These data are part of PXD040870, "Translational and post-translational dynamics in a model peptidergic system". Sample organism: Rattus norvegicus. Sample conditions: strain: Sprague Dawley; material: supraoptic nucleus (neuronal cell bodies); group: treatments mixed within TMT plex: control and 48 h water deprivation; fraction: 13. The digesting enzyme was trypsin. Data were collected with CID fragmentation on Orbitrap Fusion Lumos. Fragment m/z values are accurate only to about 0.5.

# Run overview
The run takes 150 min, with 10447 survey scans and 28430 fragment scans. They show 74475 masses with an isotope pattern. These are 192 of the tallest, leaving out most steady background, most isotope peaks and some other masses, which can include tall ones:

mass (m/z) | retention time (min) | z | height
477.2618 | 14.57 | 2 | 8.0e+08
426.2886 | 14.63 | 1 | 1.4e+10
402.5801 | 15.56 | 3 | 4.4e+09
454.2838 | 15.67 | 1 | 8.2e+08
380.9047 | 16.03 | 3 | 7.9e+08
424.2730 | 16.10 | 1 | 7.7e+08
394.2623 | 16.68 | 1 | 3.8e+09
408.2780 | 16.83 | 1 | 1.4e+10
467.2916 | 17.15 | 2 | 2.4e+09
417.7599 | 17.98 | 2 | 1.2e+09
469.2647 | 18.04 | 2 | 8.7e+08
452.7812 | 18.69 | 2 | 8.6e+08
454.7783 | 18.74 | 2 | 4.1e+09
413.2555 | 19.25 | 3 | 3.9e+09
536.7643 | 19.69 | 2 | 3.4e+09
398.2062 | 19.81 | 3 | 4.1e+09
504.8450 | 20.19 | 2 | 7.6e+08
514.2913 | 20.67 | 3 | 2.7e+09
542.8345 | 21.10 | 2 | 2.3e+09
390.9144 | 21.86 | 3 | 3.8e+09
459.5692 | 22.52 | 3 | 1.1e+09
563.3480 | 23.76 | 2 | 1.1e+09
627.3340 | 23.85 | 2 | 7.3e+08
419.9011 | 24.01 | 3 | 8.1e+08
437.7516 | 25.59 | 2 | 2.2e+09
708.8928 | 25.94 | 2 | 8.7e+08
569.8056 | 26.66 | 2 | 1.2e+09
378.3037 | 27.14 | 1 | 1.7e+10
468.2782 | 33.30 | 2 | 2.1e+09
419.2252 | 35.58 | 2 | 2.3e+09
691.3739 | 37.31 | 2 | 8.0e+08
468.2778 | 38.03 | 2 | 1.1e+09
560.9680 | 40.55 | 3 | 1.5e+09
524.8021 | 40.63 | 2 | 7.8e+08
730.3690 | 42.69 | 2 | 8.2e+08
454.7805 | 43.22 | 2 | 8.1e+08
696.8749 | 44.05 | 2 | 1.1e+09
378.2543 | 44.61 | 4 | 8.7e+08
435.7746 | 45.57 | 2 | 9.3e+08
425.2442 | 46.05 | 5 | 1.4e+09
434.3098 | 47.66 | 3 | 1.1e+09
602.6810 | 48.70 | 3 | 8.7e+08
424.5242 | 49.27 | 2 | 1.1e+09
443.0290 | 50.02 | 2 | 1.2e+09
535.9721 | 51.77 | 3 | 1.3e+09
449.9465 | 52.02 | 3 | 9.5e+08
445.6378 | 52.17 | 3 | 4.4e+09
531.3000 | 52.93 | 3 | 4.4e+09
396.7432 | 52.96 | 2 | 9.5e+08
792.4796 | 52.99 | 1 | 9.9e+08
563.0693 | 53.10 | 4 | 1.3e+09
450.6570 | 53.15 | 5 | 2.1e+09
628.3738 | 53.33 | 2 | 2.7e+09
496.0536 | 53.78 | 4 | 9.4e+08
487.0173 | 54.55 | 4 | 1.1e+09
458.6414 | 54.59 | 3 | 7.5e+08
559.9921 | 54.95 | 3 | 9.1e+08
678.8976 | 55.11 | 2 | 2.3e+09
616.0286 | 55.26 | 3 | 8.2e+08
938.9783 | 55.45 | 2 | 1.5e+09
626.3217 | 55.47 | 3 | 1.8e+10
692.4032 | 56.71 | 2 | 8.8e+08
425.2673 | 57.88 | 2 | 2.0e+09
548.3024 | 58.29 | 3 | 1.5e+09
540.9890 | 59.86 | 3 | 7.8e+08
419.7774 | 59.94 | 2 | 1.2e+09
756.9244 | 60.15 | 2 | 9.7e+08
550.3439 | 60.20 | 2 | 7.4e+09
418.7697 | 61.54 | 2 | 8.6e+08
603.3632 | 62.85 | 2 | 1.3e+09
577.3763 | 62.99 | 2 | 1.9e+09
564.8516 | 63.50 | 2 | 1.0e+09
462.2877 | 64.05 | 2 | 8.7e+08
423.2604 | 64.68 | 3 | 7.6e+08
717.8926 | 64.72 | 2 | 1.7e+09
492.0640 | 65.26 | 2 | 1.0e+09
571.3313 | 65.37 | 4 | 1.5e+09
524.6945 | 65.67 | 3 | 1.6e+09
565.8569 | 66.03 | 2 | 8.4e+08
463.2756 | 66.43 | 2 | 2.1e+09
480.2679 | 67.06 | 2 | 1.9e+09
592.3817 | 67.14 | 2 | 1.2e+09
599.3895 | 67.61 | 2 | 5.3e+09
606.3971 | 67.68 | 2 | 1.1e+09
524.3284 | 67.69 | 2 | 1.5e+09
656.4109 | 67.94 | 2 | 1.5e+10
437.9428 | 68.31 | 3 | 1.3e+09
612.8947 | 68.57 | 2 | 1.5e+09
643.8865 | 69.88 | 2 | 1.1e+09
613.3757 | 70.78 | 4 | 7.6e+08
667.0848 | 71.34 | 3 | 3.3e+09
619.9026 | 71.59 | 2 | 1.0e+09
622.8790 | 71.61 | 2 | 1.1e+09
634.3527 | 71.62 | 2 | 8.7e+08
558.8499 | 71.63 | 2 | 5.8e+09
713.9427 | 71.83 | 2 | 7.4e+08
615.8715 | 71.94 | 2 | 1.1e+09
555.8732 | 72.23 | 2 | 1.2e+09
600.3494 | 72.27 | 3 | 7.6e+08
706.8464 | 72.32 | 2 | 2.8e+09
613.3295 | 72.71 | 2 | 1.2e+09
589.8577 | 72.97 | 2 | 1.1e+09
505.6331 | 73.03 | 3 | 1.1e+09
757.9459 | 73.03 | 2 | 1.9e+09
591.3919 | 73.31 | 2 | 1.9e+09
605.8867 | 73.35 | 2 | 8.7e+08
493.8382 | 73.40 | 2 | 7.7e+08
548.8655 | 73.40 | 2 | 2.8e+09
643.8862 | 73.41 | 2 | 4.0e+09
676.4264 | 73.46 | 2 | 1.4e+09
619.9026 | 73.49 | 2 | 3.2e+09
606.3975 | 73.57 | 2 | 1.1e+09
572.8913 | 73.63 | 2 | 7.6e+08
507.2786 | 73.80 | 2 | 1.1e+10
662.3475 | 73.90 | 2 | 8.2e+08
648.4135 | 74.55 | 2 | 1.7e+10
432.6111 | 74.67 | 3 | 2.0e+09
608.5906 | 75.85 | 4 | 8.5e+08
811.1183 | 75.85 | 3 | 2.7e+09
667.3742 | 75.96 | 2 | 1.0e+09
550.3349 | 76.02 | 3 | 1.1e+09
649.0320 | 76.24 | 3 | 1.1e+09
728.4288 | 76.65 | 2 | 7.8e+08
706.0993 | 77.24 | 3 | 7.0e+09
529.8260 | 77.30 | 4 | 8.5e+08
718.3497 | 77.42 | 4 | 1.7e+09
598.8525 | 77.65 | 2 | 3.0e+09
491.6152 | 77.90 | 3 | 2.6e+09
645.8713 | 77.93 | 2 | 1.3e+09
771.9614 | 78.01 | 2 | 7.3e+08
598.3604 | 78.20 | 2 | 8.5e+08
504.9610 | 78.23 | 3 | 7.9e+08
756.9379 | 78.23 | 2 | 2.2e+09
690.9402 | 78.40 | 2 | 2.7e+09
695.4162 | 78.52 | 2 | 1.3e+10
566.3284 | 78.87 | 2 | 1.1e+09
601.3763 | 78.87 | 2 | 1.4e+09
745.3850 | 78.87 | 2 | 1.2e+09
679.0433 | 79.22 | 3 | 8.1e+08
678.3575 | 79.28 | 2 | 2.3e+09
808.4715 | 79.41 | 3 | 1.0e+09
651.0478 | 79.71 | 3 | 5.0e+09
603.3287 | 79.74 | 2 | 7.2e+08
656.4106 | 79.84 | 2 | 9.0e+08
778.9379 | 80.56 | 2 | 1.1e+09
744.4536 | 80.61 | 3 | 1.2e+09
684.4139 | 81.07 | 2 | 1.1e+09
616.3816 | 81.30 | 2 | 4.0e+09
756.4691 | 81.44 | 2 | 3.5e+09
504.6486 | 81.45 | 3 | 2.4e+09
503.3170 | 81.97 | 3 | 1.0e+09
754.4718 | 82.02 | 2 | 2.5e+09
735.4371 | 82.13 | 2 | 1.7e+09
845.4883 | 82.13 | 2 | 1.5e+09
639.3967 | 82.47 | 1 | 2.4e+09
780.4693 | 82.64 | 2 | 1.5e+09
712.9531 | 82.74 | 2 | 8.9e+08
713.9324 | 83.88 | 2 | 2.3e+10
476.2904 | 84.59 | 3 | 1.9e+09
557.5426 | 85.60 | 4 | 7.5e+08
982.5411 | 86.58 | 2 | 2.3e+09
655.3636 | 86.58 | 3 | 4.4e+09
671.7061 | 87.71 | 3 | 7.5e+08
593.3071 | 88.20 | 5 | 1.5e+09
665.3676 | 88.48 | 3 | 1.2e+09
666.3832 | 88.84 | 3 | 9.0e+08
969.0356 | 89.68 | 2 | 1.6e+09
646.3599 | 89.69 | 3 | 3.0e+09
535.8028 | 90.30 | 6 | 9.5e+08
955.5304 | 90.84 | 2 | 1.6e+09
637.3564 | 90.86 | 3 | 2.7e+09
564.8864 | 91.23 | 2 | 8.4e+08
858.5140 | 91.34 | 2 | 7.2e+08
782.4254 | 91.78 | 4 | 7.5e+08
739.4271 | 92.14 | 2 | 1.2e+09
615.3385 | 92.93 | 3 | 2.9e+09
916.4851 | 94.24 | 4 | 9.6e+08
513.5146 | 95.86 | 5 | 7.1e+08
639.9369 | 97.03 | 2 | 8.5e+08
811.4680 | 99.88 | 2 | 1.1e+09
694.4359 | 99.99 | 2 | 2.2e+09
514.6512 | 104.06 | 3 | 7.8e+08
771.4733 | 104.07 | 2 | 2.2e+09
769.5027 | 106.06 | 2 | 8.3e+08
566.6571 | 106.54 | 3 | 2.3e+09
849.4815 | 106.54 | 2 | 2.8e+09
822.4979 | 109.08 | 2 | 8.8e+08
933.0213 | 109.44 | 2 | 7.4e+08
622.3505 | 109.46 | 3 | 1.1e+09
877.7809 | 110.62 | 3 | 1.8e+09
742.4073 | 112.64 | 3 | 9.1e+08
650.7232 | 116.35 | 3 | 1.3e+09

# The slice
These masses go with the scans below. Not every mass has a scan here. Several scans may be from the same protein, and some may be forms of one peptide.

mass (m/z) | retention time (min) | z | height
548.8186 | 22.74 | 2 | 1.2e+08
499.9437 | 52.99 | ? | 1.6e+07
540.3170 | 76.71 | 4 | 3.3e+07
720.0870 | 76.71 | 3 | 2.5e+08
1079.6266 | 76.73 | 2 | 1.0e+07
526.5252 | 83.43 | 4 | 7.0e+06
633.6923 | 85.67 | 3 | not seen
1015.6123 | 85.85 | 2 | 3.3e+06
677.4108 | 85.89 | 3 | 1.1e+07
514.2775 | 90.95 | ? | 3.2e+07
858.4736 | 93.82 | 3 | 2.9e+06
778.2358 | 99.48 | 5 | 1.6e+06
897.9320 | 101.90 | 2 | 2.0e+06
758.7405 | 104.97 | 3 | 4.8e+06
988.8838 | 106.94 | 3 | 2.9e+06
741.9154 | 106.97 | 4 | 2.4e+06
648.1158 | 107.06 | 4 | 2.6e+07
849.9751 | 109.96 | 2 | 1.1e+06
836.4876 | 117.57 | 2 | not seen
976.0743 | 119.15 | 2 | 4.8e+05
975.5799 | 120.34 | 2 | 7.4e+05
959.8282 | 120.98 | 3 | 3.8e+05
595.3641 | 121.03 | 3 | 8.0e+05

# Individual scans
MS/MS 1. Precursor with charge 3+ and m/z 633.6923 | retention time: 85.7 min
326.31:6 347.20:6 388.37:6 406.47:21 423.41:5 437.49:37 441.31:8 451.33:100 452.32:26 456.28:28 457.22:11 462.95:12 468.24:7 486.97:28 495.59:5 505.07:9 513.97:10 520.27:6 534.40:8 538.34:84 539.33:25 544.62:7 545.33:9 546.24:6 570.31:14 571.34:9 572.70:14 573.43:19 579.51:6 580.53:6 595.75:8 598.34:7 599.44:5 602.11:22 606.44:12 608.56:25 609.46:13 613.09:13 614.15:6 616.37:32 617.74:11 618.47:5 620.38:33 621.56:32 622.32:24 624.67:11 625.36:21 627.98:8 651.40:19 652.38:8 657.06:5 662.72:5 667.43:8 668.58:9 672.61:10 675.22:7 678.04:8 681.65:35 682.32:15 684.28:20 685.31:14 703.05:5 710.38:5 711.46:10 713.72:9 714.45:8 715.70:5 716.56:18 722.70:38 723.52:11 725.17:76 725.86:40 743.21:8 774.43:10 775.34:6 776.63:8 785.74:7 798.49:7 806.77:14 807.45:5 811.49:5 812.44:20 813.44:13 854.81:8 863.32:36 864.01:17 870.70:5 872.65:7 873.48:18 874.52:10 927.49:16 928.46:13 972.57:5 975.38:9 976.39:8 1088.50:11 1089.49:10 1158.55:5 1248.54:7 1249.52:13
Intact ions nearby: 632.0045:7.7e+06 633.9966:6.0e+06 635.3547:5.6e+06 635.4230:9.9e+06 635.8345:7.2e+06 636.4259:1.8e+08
Peak labels:
  437.49 b6^2
  456.28 y4
  457.22 y4 13C
  513.97 y10^2
  570.31 y5
  608.56 b10^2
  620.38 b3
  667.43 y6-NH3
  684.28 y6
  722.70 b12^2
  774.43 b5
  775.34 b5 13C
  806.77 b14^2
  812.44 y8
  813.44 y8 13C
  863.32 b15^2
  873.48 b6
  874.52 b6 13C
  927.49 y9
  972.57 b7
Matches:
* [+304.2071]-TTLPGVVDGANNPAIR (confidence 90%)

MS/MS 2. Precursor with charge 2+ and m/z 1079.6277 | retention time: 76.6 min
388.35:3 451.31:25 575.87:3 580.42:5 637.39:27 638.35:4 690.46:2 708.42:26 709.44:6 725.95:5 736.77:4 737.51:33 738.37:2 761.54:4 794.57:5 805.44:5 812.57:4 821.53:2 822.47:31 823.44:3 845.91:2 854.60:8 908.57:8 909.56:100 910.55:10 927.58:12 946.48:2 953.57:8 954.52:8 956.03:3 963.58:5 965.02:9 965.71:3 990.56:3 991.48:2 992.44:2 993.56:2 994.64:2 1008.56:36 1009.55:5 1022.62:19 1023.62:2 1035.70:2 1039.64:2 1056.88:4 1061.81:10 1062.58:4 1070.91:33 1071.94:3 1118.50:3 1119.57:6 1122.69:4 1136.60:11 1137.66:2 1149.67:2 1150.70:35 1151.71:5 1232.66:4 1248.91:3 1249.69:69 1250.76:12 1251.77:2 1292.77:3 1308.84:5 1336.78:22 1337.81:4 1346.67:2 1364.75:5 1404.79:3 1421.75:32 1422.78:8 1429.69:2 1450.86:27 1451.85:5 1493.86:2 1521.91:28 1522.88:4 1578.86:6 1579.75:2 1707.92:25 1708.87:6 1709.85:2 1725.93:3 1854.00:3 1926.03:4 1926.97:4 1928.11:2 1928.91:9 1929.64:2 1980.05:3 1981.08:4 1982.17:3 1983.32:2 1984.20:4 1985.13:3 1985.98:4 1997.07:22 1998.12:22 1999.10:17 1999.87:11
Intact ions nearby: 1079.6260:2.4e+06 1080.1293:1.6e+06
Peak labels:
  451.31 y1
  580.42 y2
  637.39 y3
  638.35 y3 13C
  708.42 y4
  737.51 b1
  738.37 b1 13C
  794.57 b2
  805.44 y5-NH3
  822.47 y5
  823.44 y5 13C
  854.60 b10^2
  909.56 b3
  910.55 b3 13C
  990.56 y6-H2O
  994.64 a4
  1008.56 y6
  1009.55 y6 13C
  1022.62 b4
  1023.62 b4 13C
  1070.91 precursor-H2O^2
  1118.50 y7-H2O
  1119.57 y7-NH3
  1122.69 a5
  1136.60 y7
  1137.66 y7 13C
  1150.70 b5
  1151.71 b5 13C
  1232.66 y8-NH3
  1249.69 y8
  1250.76 y8 13C
  1308.84 a6
  1336.78 b6
  1337.81 b6 13C
  1346.67 y9-H2O
  1364.75 y9
  1404.79 y10-NH3
  1421.75 y10
  1422.78 y10 13C
  1450.86 b7
  1451.85 b7 13C
  1521.91 b8
  1522.88 b8 13C
  1578.86 b9
  1579.75 b9 13C
  1707.92 b10
  1708.87 b10 13C
Matches:
* [+304.2071]-K[+304.2071]GDLQWNAGEK[+304.2071] (confidence 99%)

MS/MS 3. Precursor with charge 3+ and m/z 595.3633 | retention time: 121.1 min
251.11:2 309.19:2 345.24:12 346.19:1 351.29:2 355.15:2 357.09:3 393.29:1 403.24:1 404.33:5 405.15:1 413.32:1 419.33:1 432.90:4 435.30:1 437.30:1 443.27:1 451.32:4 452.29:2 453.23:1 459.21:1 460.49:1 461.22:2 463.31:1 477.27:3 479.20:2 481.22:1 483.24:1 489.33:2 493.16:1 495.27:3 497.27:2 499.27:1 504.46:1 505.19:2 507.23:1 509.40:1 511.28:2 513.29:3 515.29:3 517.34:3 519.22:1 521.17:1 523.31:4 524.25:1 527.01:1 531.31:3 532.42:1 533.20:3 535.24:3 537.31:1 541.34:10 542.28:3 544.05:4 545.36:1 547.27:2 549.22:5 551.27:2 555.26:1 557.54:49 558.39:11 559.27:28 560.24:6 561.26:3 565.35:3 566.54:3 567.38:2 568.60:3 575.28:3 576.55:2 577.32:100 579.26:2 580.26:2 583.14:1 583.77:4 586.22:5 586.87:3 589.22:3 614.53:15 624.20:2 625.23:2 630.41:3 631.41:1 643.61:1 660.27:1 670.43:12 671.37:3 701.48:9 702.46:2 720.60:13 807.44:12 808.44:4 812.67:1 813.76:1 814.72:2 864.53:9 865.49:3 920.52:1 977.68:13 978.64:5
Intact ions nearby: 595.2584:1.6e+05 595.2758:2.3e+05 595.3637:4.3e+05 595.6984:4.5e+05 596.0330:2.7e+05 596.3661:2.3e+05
Peak labels:
  345.24 y3
  517.34 b2
  557.54 b7^2 or y5
  614.53 b8^2
  630.41 b3
  631.41 b3 13C
  670.43 y6
  671.37 y6 13C
  701.48 b4
  702.46 b4 13C
  720.60 b10^2
  807.44 y7
  808.44 y7 13C
  864.53 b5
  865.49 b5 13C
  977.68 b6
  978.64 b6 13C
Matches:
* [+304.2071]-VILAYLHLPDLGR (confidence 99%)

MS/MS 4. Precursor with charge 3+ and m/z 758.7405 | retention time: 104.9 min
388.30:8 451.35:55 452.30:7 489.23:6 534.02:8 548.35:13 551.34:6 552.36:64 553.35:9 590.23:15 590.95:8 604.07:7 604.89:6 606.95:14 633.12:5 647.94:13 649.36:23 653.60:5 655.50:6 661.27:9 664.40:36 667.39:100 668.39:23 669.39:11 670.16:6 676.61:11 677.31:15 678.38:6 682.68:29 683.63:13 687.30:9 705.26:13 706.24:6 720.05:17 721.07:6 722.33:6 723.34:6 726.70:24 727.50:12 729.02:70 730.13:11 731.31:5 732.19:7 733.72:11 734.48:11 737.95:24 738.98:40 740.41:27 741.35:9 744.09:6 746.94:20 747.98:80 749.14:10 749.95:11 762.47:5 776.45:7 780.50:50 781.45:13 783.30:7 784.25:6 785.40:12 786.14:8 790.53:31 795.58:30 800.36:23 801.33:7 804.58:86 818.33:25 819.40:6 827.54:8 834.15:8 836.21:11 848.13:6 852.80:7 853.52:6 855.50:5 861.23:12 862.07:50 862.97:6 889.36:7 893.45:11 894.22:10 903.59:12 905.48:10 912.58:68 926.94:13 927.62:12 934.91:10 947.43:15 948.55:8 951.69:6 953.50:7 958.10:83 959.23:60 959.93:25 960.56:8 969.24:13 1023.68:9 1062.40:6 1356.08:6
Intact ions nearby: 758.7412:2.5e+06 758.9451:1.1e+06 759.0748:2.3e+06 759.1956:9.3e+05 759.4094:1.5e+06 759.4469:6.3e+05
Peak labels:
  451.35 y1
  452.30 y1 13C
  489.23 b4
  552.36 y2
  553.35 y2 13C
  606.95 y5^2
  649.36 y3-H2O
  664.40 y6^2
  667.39 y3
  668.39 y3 13C
  687.30 b6-H2O
  705.26 b6
  706.24 b6 13C
  729.02 y7^2
  738.98 b10-H2O^2
  747.98 b10^2
  762.47 y4-H2O
  780.50 y4
  781.45 y4 13C
  785.40 y8^2
  795.58 b11-H2O^2
  800.36 b7-H2O
  801.33 b7-H2O 13C
  804.58 b11^2
  818.33 b7
  819.40 b7 13C
  836.21 y9^2
  862.07 b12^2
  893.45 y10^2
  903.59 b13-H2O^2
  912.58 b13^2
  947.43 b8
  948.55 b8 13C
  958.10 y11^2
  1023.68 y12^2
  1062.40 b9
Matches:
* DIMEDTIEDK[+304.2071]LDTK[+304.2071] (confidence 99%)

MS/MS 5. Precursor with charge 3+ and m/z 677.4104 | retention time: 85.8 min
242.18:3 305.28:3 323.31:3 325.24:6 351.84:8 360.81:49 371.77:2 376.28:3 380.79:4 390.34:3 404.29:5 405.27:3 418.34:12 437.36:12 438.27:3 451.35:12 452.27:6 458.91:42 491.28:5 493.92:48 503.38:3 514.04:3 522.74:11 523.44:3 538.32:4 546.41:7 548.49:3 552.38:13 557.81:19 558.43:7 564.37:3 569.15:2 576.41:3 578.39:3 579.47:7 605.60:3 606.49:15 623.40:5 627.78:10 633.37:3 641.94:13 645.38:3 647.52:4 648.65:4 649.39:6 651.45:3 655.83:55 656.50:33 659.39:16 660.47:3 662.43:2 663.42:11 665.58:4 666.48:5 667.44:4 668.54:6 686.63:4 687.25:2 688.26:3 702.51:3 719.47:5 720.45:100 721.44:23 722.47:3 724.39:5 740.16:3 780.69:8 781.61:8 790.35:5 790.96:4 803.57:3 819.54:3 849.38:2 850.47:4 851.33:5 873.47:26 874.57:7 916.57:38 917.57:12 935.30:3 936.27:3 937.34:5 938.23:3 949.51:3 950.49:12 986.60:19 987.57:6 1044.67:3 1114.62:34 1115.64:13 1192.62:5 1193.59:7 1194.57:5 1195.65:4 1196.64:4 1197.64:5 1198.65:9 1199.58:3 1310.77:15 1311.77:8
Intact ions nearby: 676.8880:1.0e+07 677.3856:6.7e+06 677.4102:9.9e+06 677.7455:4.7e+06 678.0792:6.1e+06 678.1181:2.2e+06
Peak labels:
  360.81 y4^2
  376.28 b1
  437.36 b6^2
  451.35 y1
  458.91 y6^2
  493.92 b7^2
  522.74 y7^2
  552.38 y2
  557.81 b8^2
  576.41 b3
  579.47 y8^2
  606.49 b9^2
  623.40 y3
  645.38 b4-H2O
  655.83 b10^2
  663.42 b4
  720.45 y4
  721.44 y4 13C
  781.61 b13-H2O^2
  819.54 y5
  873.47 b6
  874.57 b6 13C
  916.57 y6
  917.57 y6 13C
  986.60 b7
  987.57 b7 13C
  1044.67 y7
  1114.62 b8
  1115.64 b8 13C
  1310.77 b10
  1311.77 b10 13C
Matches:
* [+304.2071]-AEASPIIQPVPATK[+304.2071] (confidence 99%)

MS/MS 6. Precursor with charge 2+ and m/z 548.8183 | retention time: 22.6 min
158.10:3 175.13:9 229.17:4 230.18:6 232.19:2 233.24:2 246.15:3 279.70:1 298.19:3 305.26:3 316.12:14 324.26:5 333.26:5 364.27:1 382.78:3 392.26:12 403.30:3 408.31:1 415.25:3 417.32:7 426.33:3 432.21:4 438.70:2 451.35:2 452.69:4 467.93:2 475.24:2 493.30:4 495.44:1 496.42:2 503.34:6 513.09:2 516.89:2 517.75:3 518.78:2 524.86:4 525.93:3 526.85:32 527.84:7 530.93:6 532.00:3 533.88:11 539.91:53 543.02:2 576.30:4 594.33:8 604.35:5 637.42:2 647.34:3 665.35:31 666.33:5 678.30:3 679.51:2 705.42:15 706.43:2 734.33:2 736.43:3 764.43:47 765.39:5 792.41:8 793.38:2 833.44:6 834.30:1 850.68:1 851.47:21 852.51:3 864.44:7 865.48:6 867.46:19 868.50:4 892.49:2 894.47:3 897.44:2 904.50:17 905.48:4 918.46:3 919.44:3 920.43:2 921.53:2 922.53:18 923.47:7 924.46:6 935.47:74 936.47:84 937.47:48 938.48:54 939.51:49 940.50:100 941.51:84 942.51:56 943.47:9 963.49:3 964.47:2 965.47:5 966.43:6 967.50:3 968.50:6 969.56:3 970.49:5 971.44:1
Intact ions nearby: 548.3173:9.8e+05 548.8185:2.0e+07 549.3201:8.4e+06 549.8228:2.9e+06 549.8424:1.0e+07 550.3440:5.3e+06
Peak labels:
  158.10 y1-NH3
  175.13 y1
  229.17 y2-NH3
  246.15 y2
  316.12 y3-NH3
  333.26 y3
  392.26 b1
  415.25 y4-NH3
  432.21 y4
  493.30 b2
  503.34 y5
  539.91 precursor-H2O^2
  576.30 b3-H2O
  594.33 b3
  604.35 y6
  637.42 a4
  647.34 b4-H2O
  665.35 b4
  666.33 b4 13C
  705.42 y7
  706.43 y7 13C
  736.43 a5
  764.43 b5
  765.39 b5 13C
  833.44 b6-H2O
  834.30 b6-H2O 13C
  851.47 b6
  852.51 b6 13C
  904.50 b7-H2O
  905.48 b7-H2O 13C
  922.53 b7
  923.47 b7 13C
Matches:
* [+304.2071]-STTAVSAR (confidence 99%)

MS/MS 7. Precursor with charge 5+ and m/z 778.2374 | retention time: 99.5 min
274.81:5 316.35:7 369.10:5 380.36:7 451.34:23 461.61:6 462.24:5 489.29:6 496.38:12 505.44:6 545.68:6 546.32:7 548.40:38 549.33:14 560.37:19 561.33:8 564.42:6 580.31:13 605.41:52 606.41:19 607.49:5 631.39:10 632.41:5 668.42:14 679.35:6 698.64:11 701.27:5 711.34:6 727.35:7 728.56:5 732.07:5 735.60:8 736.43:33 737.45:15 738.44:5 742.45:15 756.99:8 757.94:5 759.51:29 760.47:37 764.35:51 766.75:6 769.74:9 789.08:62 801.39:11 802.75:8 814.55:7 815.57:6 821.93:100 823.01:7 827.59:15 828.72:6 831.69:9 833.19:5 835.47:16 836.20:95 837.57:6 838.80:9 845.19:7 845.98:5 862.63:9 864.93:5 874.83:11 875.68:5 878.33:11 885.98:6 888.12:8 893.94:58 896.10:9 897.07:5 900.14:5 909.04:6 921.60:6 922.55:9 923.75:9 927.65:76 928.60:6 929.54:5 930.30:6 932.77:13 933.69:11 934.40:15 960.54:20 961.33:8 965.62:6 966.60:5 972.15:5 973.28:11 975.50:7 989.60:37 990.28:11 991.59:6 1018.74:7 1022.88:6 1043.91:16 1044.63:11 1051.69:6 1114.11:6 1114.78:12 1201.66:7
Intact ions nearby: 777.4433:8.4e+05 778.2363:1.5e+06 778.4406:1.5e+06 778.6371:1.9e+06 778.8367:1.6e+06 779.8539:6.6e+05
Peak labels:
  451.34 y1
  489.29 b2
  548.40 y2
  549.33 y2 13C
  560.37 b3
  561.33 b3 13C
  605.41 y3
  606.41 y3 13C
  631.39 b4
  632.41 b4 13C
  736.43 y4
  737.45 y4 13C
  742.45 b5-NH3
  759.51 b5
  789.08 y16^3 or b14-H2O^2
  821.93 y17^3
  835.47 y5
  838.80 b19^3
  874.83 y19^3
  893.94 y20^3
  896.10 b21^3
  922.55 b6
  989.60 y23^3
  991.59 b7-H2O
  1043.91 y24^3
Matches:
* [+304.2071]-IAAAQYSVTGSAVARAVC[+57.0215]K[+304.2071]ATTHEVMGPK[+304.2071] (confidence 99%)

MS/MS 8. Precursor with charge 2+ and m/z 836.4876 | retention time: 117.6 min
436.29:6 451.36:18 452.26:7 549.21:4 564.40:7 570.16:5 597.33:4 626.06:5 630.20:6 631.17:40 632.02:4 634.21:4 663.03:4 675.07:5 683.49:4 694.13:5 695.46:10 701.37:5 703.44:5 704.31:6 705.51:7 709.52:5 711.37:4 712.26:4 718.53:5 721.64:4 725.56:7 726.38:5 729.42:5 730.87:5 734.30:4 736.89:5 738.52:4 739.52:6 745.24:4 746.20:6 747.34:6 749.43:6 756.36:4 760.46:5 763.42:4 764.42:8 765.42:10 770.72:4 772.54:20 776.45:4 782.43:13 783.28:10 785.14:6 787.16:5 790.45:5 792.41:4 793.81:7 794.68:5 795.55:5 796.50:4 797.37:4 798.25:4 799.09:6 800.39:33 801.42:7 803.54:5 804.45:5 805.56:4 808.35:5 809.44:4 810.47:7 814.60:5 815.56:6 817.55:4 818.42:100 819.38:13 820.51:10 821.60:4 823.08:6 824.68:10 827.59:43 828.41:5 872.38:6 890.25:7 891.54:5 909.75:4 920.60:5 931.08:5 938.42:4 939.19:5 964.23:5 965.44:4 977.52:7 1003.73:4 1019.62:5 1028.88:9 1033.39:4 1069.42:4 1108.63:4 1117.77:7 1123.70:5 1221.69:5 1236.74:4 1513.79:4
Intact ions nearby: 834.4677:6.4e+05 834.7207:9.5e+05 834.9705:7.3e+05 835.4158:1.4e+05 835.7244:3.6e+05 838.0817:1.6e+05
Peak labels:
  436.29 b1
  451.36 y1
  452.26 y1 13C
  564.40 y2
  695.46 y3
  749.43 b4
  810.47 y4
  827.59 precursor-H2O^2
  977.52 b6
  1108.63 b7
  1123.70 y7
  1221.69 b8
  1236.74 y8
Matches:
* [+304.2071]-MLAELDMLK[+304.2071] (confidence 90%)

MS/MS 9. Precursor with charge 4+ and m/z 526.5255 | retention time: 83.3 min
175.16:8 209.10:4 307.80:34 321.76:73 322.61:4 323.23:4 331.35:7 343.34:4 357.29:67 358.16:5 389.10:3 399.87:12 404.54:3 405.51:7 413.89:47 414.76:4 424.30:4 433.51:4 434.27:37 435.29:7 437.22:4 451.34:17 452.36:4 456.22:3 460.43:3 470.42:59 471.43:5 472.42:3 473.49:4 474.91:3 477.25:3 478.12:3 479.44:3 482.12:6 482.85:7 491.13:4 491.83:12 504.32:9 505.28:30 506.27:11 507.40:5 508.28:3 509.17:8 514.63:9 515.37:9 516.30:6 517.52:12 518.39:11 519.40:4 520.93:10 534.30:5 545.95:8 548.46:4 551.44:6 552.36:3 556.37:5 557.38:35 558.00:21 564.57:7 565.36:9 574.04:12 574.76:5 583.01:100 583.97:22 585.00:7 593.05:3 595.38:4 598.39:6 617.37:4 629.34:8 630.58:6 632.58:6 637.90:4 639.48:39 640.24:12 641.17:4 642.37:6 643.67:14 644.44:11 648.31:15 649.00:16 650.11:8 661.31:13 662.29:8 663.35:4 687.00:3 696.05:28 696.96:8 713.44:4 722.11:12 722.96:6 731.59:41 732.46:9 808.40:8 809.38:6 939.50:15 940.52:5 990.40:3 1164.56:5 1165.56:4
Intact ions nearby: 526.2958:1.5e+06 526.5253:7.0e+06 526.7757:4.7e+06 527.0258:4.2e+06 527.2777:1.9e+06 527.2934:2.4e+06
Peak labels:
  175.16 y1
  321.76 b3^2
  357.29 b4^2
  413.89 b5^2
  434.27 b1
  435.29 b1 13C
  437.22 y3
  470.42 b6^2
  477.25 a2
  505.28 b2
  506.27 b2 13C
  534.30 y8^2
  557.38 y14^3
  583.01 y9^2
  639.48 y10^2
  642.37 b3
  643.67 b14^3
  648.31 b9^2
  661.31 y5
  696.05 y11^2
  713.44 b4
  722.11 b10^2
  731.59 y12^2
  939.50 b6
  940.52 b6 13C
  1164.56 y9
  1165.56 y9 13C
Matches:
* [+304.2071]-EAHAILPMQFHSFDR (confidence 99%)

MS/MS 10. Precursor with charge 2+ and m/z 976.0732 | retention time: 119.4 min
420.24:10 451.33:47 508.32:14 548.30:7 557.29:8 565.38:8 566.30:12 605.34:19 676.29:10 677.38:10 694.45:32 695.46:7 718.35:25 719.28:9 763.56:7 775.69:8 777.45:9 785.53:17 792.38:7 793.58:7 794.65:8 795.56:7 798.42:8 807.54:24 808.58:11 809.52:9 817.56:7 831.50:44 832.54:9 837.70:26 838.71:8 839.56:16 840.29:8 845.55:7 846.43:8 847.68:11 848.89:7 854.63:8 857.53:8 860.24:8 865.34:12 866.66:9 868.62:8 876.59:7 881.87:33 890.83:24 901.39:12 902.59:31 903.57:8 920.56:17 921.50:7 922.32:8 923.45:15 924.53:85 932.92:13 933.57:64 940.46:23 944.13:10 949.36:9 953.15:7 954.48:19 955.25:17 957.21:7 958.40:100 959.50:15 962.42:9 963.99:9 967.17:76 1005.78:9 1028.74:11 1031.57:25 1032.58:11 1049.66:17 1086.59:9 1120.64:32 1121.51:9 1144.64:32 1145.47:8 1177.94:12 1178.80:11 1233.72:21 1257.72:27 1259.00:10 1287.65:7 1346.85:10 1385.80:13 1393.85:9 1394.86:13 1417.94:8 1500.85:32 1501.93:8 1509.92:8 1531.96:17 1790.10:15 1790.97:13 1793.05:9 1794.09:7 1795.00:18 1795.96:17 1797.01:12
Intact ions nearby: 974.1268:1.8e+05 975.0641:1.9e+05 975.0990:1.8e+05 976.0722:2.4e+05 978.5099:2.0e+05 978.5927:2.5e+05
Peak labels:
  420.24 b1
  451.33 y1
  548.30 y2-H2O
  566.30 y2
  605.34 b3
  694.45 y3
  695.46 y3 13C
  718.35 b4
  719.28 b4 13C
  807.54 y4
  808.58 y4 13C
  831.50 b5
  832.54 b5 13C
  902.59 b6
  920.56 y5
  921.50 y5 13C
  967.17 precursor-H2O^2
  1031.57 b7
  1049.66 y6
  1120.64 y7
  1121.51 y7 13C
  1144.64 b8
  1145.47 b8 13C
  1233.72 y8
  1257.72 b9
  1346.85 y9
  1385.80 b10
  1417.94 y10
  1500.85 b11
  1501.93 b11 13C
  1531.96 y11
Matches:
* [+304.2071]-DNALLAQ[+0.9840]LIQDK[+304.2071] (confidence 99%)

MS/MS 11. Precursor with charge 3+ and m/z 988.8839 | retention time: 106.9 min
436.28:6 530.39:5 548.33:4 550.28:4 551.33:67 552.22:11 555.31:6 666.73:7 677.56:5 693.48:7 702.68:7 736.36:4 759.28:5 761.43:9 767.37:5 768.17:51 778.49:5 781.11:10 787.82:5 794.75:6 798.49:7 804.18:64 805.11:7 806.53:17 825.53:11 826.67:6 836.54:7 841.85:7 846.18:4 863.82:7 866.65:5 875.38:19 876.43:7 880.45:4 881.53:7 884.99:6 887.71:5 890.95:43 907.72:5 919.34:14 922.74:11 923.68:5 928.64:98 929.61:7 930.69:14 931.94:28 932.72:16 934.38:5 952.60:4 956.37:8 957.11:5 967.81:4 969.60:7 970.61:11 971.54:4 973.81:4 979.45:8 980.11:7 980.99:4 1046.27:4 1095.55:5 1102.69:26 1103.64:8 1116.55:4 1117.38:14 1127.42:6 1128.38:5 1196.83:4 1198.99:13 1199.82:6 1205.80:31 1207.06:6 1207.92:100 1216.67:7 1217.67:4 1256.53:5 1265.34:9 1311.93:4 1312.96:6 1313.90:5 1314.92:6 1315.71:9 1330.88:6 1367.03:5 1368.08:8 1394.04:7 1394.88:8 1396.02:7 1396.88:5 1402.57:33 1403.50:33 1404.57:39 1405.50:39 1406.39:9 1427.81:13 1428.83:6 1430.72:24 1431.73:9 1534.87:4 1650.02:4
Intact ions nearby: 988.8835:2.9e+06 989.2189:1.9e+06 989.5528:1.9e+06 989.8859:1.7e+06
Peak labels:
  436.28 b1
  551.33 b2
  552.22 b2 13C
  555.31 y4
  761.43 b4
  768.17 y7^2
  804.18 b13^3
  825.53 y8^2
  875.38 y9^2 or b5
  890.95 b15^3
  928.64 b16^3
  931.94 y10^2 or b11^2
  969.60 y5-H2O
  970.61 y5-NH3
  1205.80 b13^2
  1207.92 y15^2
  1216.67 b8
  1217.67 b8 13C
  1265.34 y16^2
  1315.71 b9
  1430.72 b10
  1431.73 b10 13C
  1534.87 y7
  1650.02 y8
Matches:
* [+304.2071]-MDPLNNINVDK[+304.2071]DK[+304.2071]PYLY (confidence 99%)

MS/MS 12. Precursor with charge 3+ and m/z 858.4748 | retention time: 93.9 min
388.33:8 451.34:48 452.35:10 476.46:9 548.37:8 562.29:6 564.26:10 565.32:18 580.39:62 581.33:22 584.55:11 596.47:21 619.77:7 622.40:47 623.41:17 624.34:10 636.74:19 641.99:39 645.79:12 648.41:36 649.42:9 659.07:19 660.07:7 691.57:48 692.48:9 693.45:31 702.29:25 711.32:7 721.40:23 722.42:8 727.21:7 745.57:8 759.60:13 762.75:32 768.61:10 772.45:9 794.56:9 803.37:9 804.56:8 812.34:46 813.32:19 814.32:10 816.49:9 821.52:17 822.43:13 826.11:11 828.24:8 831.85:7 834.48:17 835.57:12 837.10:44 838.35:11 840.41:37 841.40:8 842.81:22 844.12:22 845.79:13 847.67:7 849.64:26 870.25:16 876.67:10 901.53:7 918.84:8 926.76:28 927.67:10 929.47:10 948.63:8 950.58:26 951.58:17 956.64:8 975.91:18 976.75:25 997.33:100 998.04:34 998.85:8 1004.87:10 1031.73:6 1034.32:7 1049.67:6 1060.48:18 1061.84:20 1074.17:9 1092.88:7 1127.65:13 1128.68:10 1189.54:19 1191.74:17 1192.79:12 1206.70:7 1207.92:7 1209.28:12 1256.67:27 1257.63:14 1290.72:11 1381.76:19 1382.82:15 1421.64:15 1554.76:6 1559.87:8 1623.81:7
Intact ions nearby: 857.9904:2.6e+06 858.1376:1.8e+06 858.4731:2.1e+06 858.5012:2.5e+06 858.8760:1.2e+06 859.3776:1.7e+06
Peak labels:
  451.34 y1
  452.35 y1 13C
  562.29 y2-H2O
  580.39 y2
  581.33 y2 13C
  619.77 b9-H2O^2
  648.41 b3
  649.42 b3 13C
  659.07 y9^2
  693.45 y3
  727.21 b11^2
  745.57 b4
  762.75 b12^2
  812.34 b13^2
  821.52 y4
  876.67 b14^2
  950.58 y5
  951.58 y5 13C
  997.33 b16^2
  1031.73 y6-H2O
  1049.67 y6
  1061.84 b17^2
  1127.65 b8
  1128.68 b8 13C
  1256.67 b9
  1257.63 b9 13C
Matches:
* [+304.2071]-VEDPPPSTEPVAVEQLEK[+304.2071] as its M+1 isotope (confidence 98%)

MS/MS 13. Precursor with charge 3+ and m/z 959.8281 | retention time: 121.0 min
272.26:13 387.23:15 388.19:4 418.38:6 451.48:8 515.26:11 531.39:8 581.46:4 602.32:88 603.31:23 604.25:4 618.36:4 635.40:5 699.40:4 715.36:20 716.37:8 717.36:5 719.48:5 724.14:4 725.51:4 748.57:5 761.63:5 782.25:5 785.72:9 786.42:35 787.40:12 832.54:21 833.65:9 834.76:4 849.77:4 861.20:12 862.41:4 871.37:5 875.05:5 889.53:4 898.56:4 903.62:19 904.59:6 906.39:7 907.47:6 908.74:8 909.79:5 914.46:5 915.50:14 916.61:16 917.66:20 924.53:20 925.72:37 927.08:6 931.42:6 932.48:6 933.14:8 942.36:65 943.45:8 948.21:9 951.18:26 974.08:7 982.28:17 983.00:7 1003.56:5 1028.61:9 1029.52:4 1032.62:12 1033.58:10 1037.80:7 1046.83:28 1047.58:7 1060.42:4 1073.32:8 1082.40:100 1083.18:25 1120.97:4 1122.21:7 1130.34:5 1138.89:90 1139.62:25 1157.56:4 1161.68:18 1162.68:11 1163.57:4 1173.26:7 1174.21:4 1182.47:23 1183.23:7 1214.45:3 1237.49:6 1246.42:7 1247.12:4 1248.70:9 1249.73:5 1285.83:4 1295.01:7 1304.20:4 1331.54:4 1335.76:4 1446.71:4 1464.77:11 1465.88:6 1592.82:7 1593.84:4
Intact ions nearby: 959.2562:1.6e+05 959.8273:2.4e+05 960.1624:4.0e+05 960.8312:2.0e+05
Peak labels:
  272.26 y2
  387.23 y3
  388.19 y3 13C
  418.38 b1
  515.26 y4
  531.39 b2
  602.32 y5
  603.31 y5 13C
  618.36 b3
  715.36 y6
  716.37 y6 13C
  719.48 b4
  786.42 y7
  787.40 y7 13C
  832.54 b5
  833.65 b5 13C
  861.20 b13^2
  903.62 b6
  904.59 b6 13C
  915.50 y8
  916.61 b14-H2O^2
  925.72 b14^2
  982.28 b15^2
  1028.61 y9
  1029.52 y9 13C
  1032.62 b7
  1046.83 b16^2
  1082.40 b17^2
  1138.89 b18^2
  1139.62 y10-H2O
  1157.56 y10
  1161.68 b8
  1162.68 b8 13C
  1182.47 b19^2
  1248.70 b9
  1249.73 b9 13C
  1335.76 b10
  1464.77 b11
  1465.88 b11 13C
  1592.82 b12
  1593.84 b12 13C
Matches:
* [+304.2071]-LLSTLAEESSEQQELEALSQDPR (confidence 99%)

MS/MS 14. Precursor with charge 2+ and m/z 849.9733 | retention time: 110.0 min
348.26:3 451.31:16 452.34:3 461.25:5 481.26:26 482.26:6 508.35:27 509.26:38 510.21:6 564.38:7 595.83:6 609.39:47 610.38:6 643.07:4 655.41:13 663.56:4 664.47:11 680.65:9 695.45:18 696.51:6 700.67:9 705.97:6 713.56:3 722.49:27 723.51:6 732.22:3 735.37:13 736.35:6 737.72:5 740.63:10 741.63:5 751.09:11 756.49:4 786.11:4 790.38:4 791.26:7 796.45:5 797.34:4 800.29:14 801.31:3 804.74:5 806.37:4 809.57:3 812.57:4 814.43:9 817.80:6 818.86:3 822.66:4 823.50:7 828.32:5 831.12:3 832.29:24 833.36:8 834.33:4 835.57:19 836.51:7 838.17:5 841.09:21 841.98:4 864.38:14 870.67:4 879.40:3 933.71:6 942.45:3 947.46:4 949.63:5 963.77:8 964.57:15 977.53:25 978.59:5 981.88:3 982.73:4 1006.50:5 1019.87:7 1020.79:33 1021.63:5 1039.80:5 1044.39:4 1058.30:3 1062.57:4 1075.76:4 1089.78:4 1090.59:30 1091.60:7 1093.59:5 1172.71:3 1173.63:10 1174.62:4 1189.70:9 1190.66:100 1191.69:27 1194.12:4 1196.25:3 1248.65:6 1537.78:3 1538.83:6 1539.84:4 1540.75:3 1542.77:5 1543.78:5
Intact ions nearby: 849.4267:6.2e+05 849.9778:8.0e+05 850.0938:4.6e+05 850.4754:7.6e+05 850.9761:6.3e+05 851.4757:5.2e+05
Peak labels:
  451.31 y1
  452.34 y1 13C
  508.35 y2
  735.37 y4
  835.57 b5
  836.51 b5 13C
  841.09 precursor-H2O^2
  864.38 y5
  947.46 b6-NH3
  963.77 y6
  964.57 b6
  1020.79 y7
  1021.63 y7 13C
  1173.63 b8-H2O
Matches:
* [+304.2071]-EMNGVEINGK[+304.2071] (confidence 65%)

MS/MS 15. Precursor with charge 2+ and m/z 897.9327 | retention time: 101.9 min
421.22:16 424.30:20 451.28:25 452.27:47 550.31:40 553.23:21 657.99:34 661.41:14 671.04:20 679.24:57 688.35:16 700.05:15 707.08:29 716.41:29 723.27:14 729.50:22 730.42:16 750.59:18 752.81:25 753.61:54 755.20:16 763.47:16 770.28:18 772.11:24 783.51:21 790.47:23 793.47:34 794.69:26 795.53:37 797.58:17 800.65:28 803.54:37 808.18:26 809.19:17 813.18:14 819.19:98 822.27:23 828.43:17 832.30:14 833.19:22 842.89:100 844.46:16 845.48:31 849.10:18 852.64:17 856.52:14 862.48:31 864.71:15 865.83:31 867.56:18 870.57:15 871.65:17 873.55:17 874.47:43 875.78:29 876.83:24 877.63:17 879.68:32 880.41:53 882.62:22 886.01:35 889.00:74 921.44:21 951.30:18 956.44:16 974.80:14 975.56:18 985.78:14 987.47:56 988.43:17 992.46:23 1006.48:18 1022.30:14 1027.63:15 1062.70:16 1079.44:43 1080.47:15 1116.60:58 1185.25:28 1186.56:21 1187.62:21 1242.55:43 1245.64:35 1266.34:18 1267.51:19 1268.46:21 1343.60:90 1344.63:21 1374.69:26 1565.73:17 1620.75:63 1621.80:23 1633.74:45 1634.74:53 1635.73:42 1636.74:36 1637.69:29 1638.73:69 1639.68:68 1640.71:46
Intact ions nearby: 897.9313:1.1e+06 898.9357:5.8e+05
Peak labels:
  421.22 y3
  424.30 a1
  452.27 b1
  550.31 y4
  553.23 b2
  679.24 y5
  688.35 a3
  716.41 b3
  803.54 b4
  808.18 y6
  809.19 y6 13C
  856.52 b5-H2O
  874.47 b5
  889.00 precursor-H2O^2
  921.44 y7
  987.47 b6
  988.43 b6 13C
  992.46 y8
  1079.44 y9
  1080.47 y9 13C
  1116.60 b7
  1242.55 y10
  1245.64 b8
  1343.60 y11
  1344.63 y11 13C
  1374.69 b9
  1620.75 b11
  1621.80 b11 13C
Matches:
* [+304.2071]-FTYSALEEEMDR (confidence 99%)

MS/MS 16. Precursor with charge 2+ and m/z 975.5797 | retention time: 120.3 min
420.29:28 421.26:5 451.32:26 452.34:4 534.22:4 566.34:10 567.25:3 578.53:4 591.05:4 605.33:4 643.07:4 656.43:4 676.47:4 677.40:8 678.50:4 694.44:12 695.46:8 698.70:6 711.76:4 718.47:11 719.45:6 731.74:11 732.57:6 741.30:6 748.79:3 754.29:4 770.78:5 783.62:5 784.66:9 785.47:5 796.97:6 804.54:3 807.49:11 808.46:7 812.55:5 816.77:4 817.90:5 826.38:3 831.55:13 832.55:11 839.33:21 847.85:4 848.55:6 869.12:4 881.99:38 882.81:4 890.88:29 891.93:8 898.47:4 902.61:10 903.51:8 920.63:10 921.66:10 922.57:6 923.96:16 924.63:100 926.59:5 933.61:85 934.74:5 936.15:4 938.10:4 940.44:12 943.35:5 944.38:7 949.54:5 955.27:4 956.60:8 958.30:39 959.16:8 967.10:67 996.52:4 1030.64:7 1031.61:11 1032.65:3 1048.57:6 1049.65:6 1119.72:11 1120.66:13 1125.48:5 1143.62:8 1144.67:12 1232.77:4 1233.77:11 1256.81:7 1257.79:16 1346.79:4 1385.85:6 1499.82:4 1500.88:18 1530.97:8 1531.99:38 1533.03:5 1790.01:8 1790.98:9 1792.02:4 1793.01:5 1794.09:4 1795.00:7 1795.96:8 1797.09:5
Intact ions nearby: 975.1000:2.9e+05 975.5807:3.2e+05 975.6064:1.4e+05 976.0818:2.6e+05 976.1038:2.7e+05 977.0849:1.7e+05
Against scan 10, the neutral mass is about 0.99 Da lighter. Shared peaks include scan 10's b4, b5, b6, y1, y2, y3, y4 and y5.
Peak labels:
  420.29 b1
  421.26 b1 13C
  451.32 y1
  452.34 y1 13C
  534.22 b2
  566.34 y2
  567.25 y2 13C
  605.33 b3
  676.47 y3-H2O
  677.40 y3-NH3
  678.50 y3-NH3 13C
  694.44 y3
  718.47 b4
  719.45 b4 13C
  807.49 y4
  808.46 y4 13C
  831.55 b5
  902.61 b6
  920.63 y5
  1031.61 y6-NH3
  1032.65 y6-NH3 13C
  1119.72 y7
  1143.62 b8
  1232.77 y8
  1256.81 b9
  1499.82 b11
  1530.97 y11
Matches:
* [+304.2071]-DNALLAQLIQDK[+304.2071] (confidence 99%)

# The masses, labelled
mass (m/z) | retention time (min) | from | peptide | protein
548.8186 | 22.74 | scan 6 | [+304.2071]-STTAVSAR | Stxbp1
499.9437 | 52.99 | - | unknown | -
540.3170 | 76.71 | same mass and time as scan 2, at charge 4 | [+304.2071]-K[+304.2071]GDLQWNAGEK[+304.2071] | Snap91
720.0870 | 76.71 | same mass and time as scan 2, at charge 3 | [+304.2071]-K[+304.2071]GDLQWNAGEK[+304.2071] | Snap91
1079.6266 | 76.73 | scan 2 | [+304.2071]-K[+304.2071]GDLQWNAGEK[+304.2071] | Snap91
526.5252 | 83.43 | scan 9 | [+304.2071]-EAHAILPMQFHSFDR | Nbea
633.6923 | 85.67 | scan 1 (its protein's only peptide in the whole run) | [+304.2071]-TTLPGVVDGANNPAIR | Smpdl3b (rests on one peptide)
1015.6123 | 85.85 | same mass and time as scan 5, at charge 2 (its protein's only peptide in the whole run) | [+304.2071]-AEASPIIQPVPATK[+304.2071] | Usp8 (rests on one peptide)
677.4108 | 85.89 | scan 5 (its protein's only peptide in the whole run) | [+304.2071]-AEASPIIQPVPATK[+304.2071] | Usp8 (rests on one peptide)
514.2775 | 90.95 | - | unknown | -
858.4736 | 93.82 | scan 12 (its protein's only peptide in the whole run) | [+304.2071]-VEDPPPSTEPVAVEQLEK[+304.2071] as its M+1 isotope | Nos3 (rests on one peptide)
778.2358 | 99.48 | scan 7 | [+304.2071]-IAAAQYSVTGSAVARAVC[+57.0215]K[+304.2071]ATTHEVMGPK[+304.2071] | Snap91
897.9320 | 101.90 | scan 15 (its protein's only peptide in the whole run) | [+304.2071]-FTYSALEEEMDR | Hmox2 (rests on one peptide)
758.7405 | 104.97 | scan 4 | DIMEDTIEDK[+304.2071]LDTK[+304.2071] | Stxbp1
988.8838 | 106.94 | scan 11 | [+304.2071]-MDPLNNINVDK[+304.2071]DK[+304.2071]PYLY | Nbea
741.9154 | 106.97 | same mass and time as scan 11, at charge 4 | [+304.2071]-MDPLNNINVDK[+304.2071]DK[+304.2071]PYLY | Nbea
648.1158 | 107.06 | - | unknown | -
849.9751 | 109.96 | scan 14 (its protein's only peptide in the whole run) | [+304.2071]-EMNGVEINGK[+304.2071] (uncertain) | Rbm44, if the peptide is right (rests on one peptide)
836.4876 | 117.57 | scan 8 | [+304.2071]-MLAELDMLK[+304.2071] | Snx13
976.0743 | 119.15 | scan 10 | [+304.2071]-DNALLAQ[+0.9840]LIQDK[+304.2071] | Stxbp1
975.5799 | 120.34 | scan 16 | [+304.2071]-DNALLAQLIQDK[+304.2071] | Stxbp1
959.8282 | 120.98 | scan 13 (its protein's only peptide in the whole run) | [+304.2071]-LLSTLAEESSEQQELEALSQDPR | Nos3 (rests on one peptide)
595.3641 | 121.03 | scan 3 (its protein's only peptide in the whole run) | [+304.2071]-VILAYLHLPDLGR | Fbxo10 (rests on one peptide)

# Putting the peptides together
- Scans 2 and 7: 2 peptides of Clathrin coat assembly protein AP180 (Snap91, Q05140). These scans cover residues 10-38 and 789-799 of its 915 residues.
- Scans 4, 6, 10 and 16: 3 peptides of Syntaxin-binding protein 1 (Stxbp1, P61765). These scans cover residues 197-208, 484-497 and 511-518 of its 594 residues.
- Scans 9 and 11: 2 peptides of Neurobeachin (Nbea, A0A8I6AP41). These scans cover residues 257-273 and 1764-1778 of its 2956 residues.
- Scans 12 and 13: 2 peptides of Nitric oxide synthase 3 (Nos3, Q62600). These scans cover residues 816-833 and 875-897 of its 1202 residues.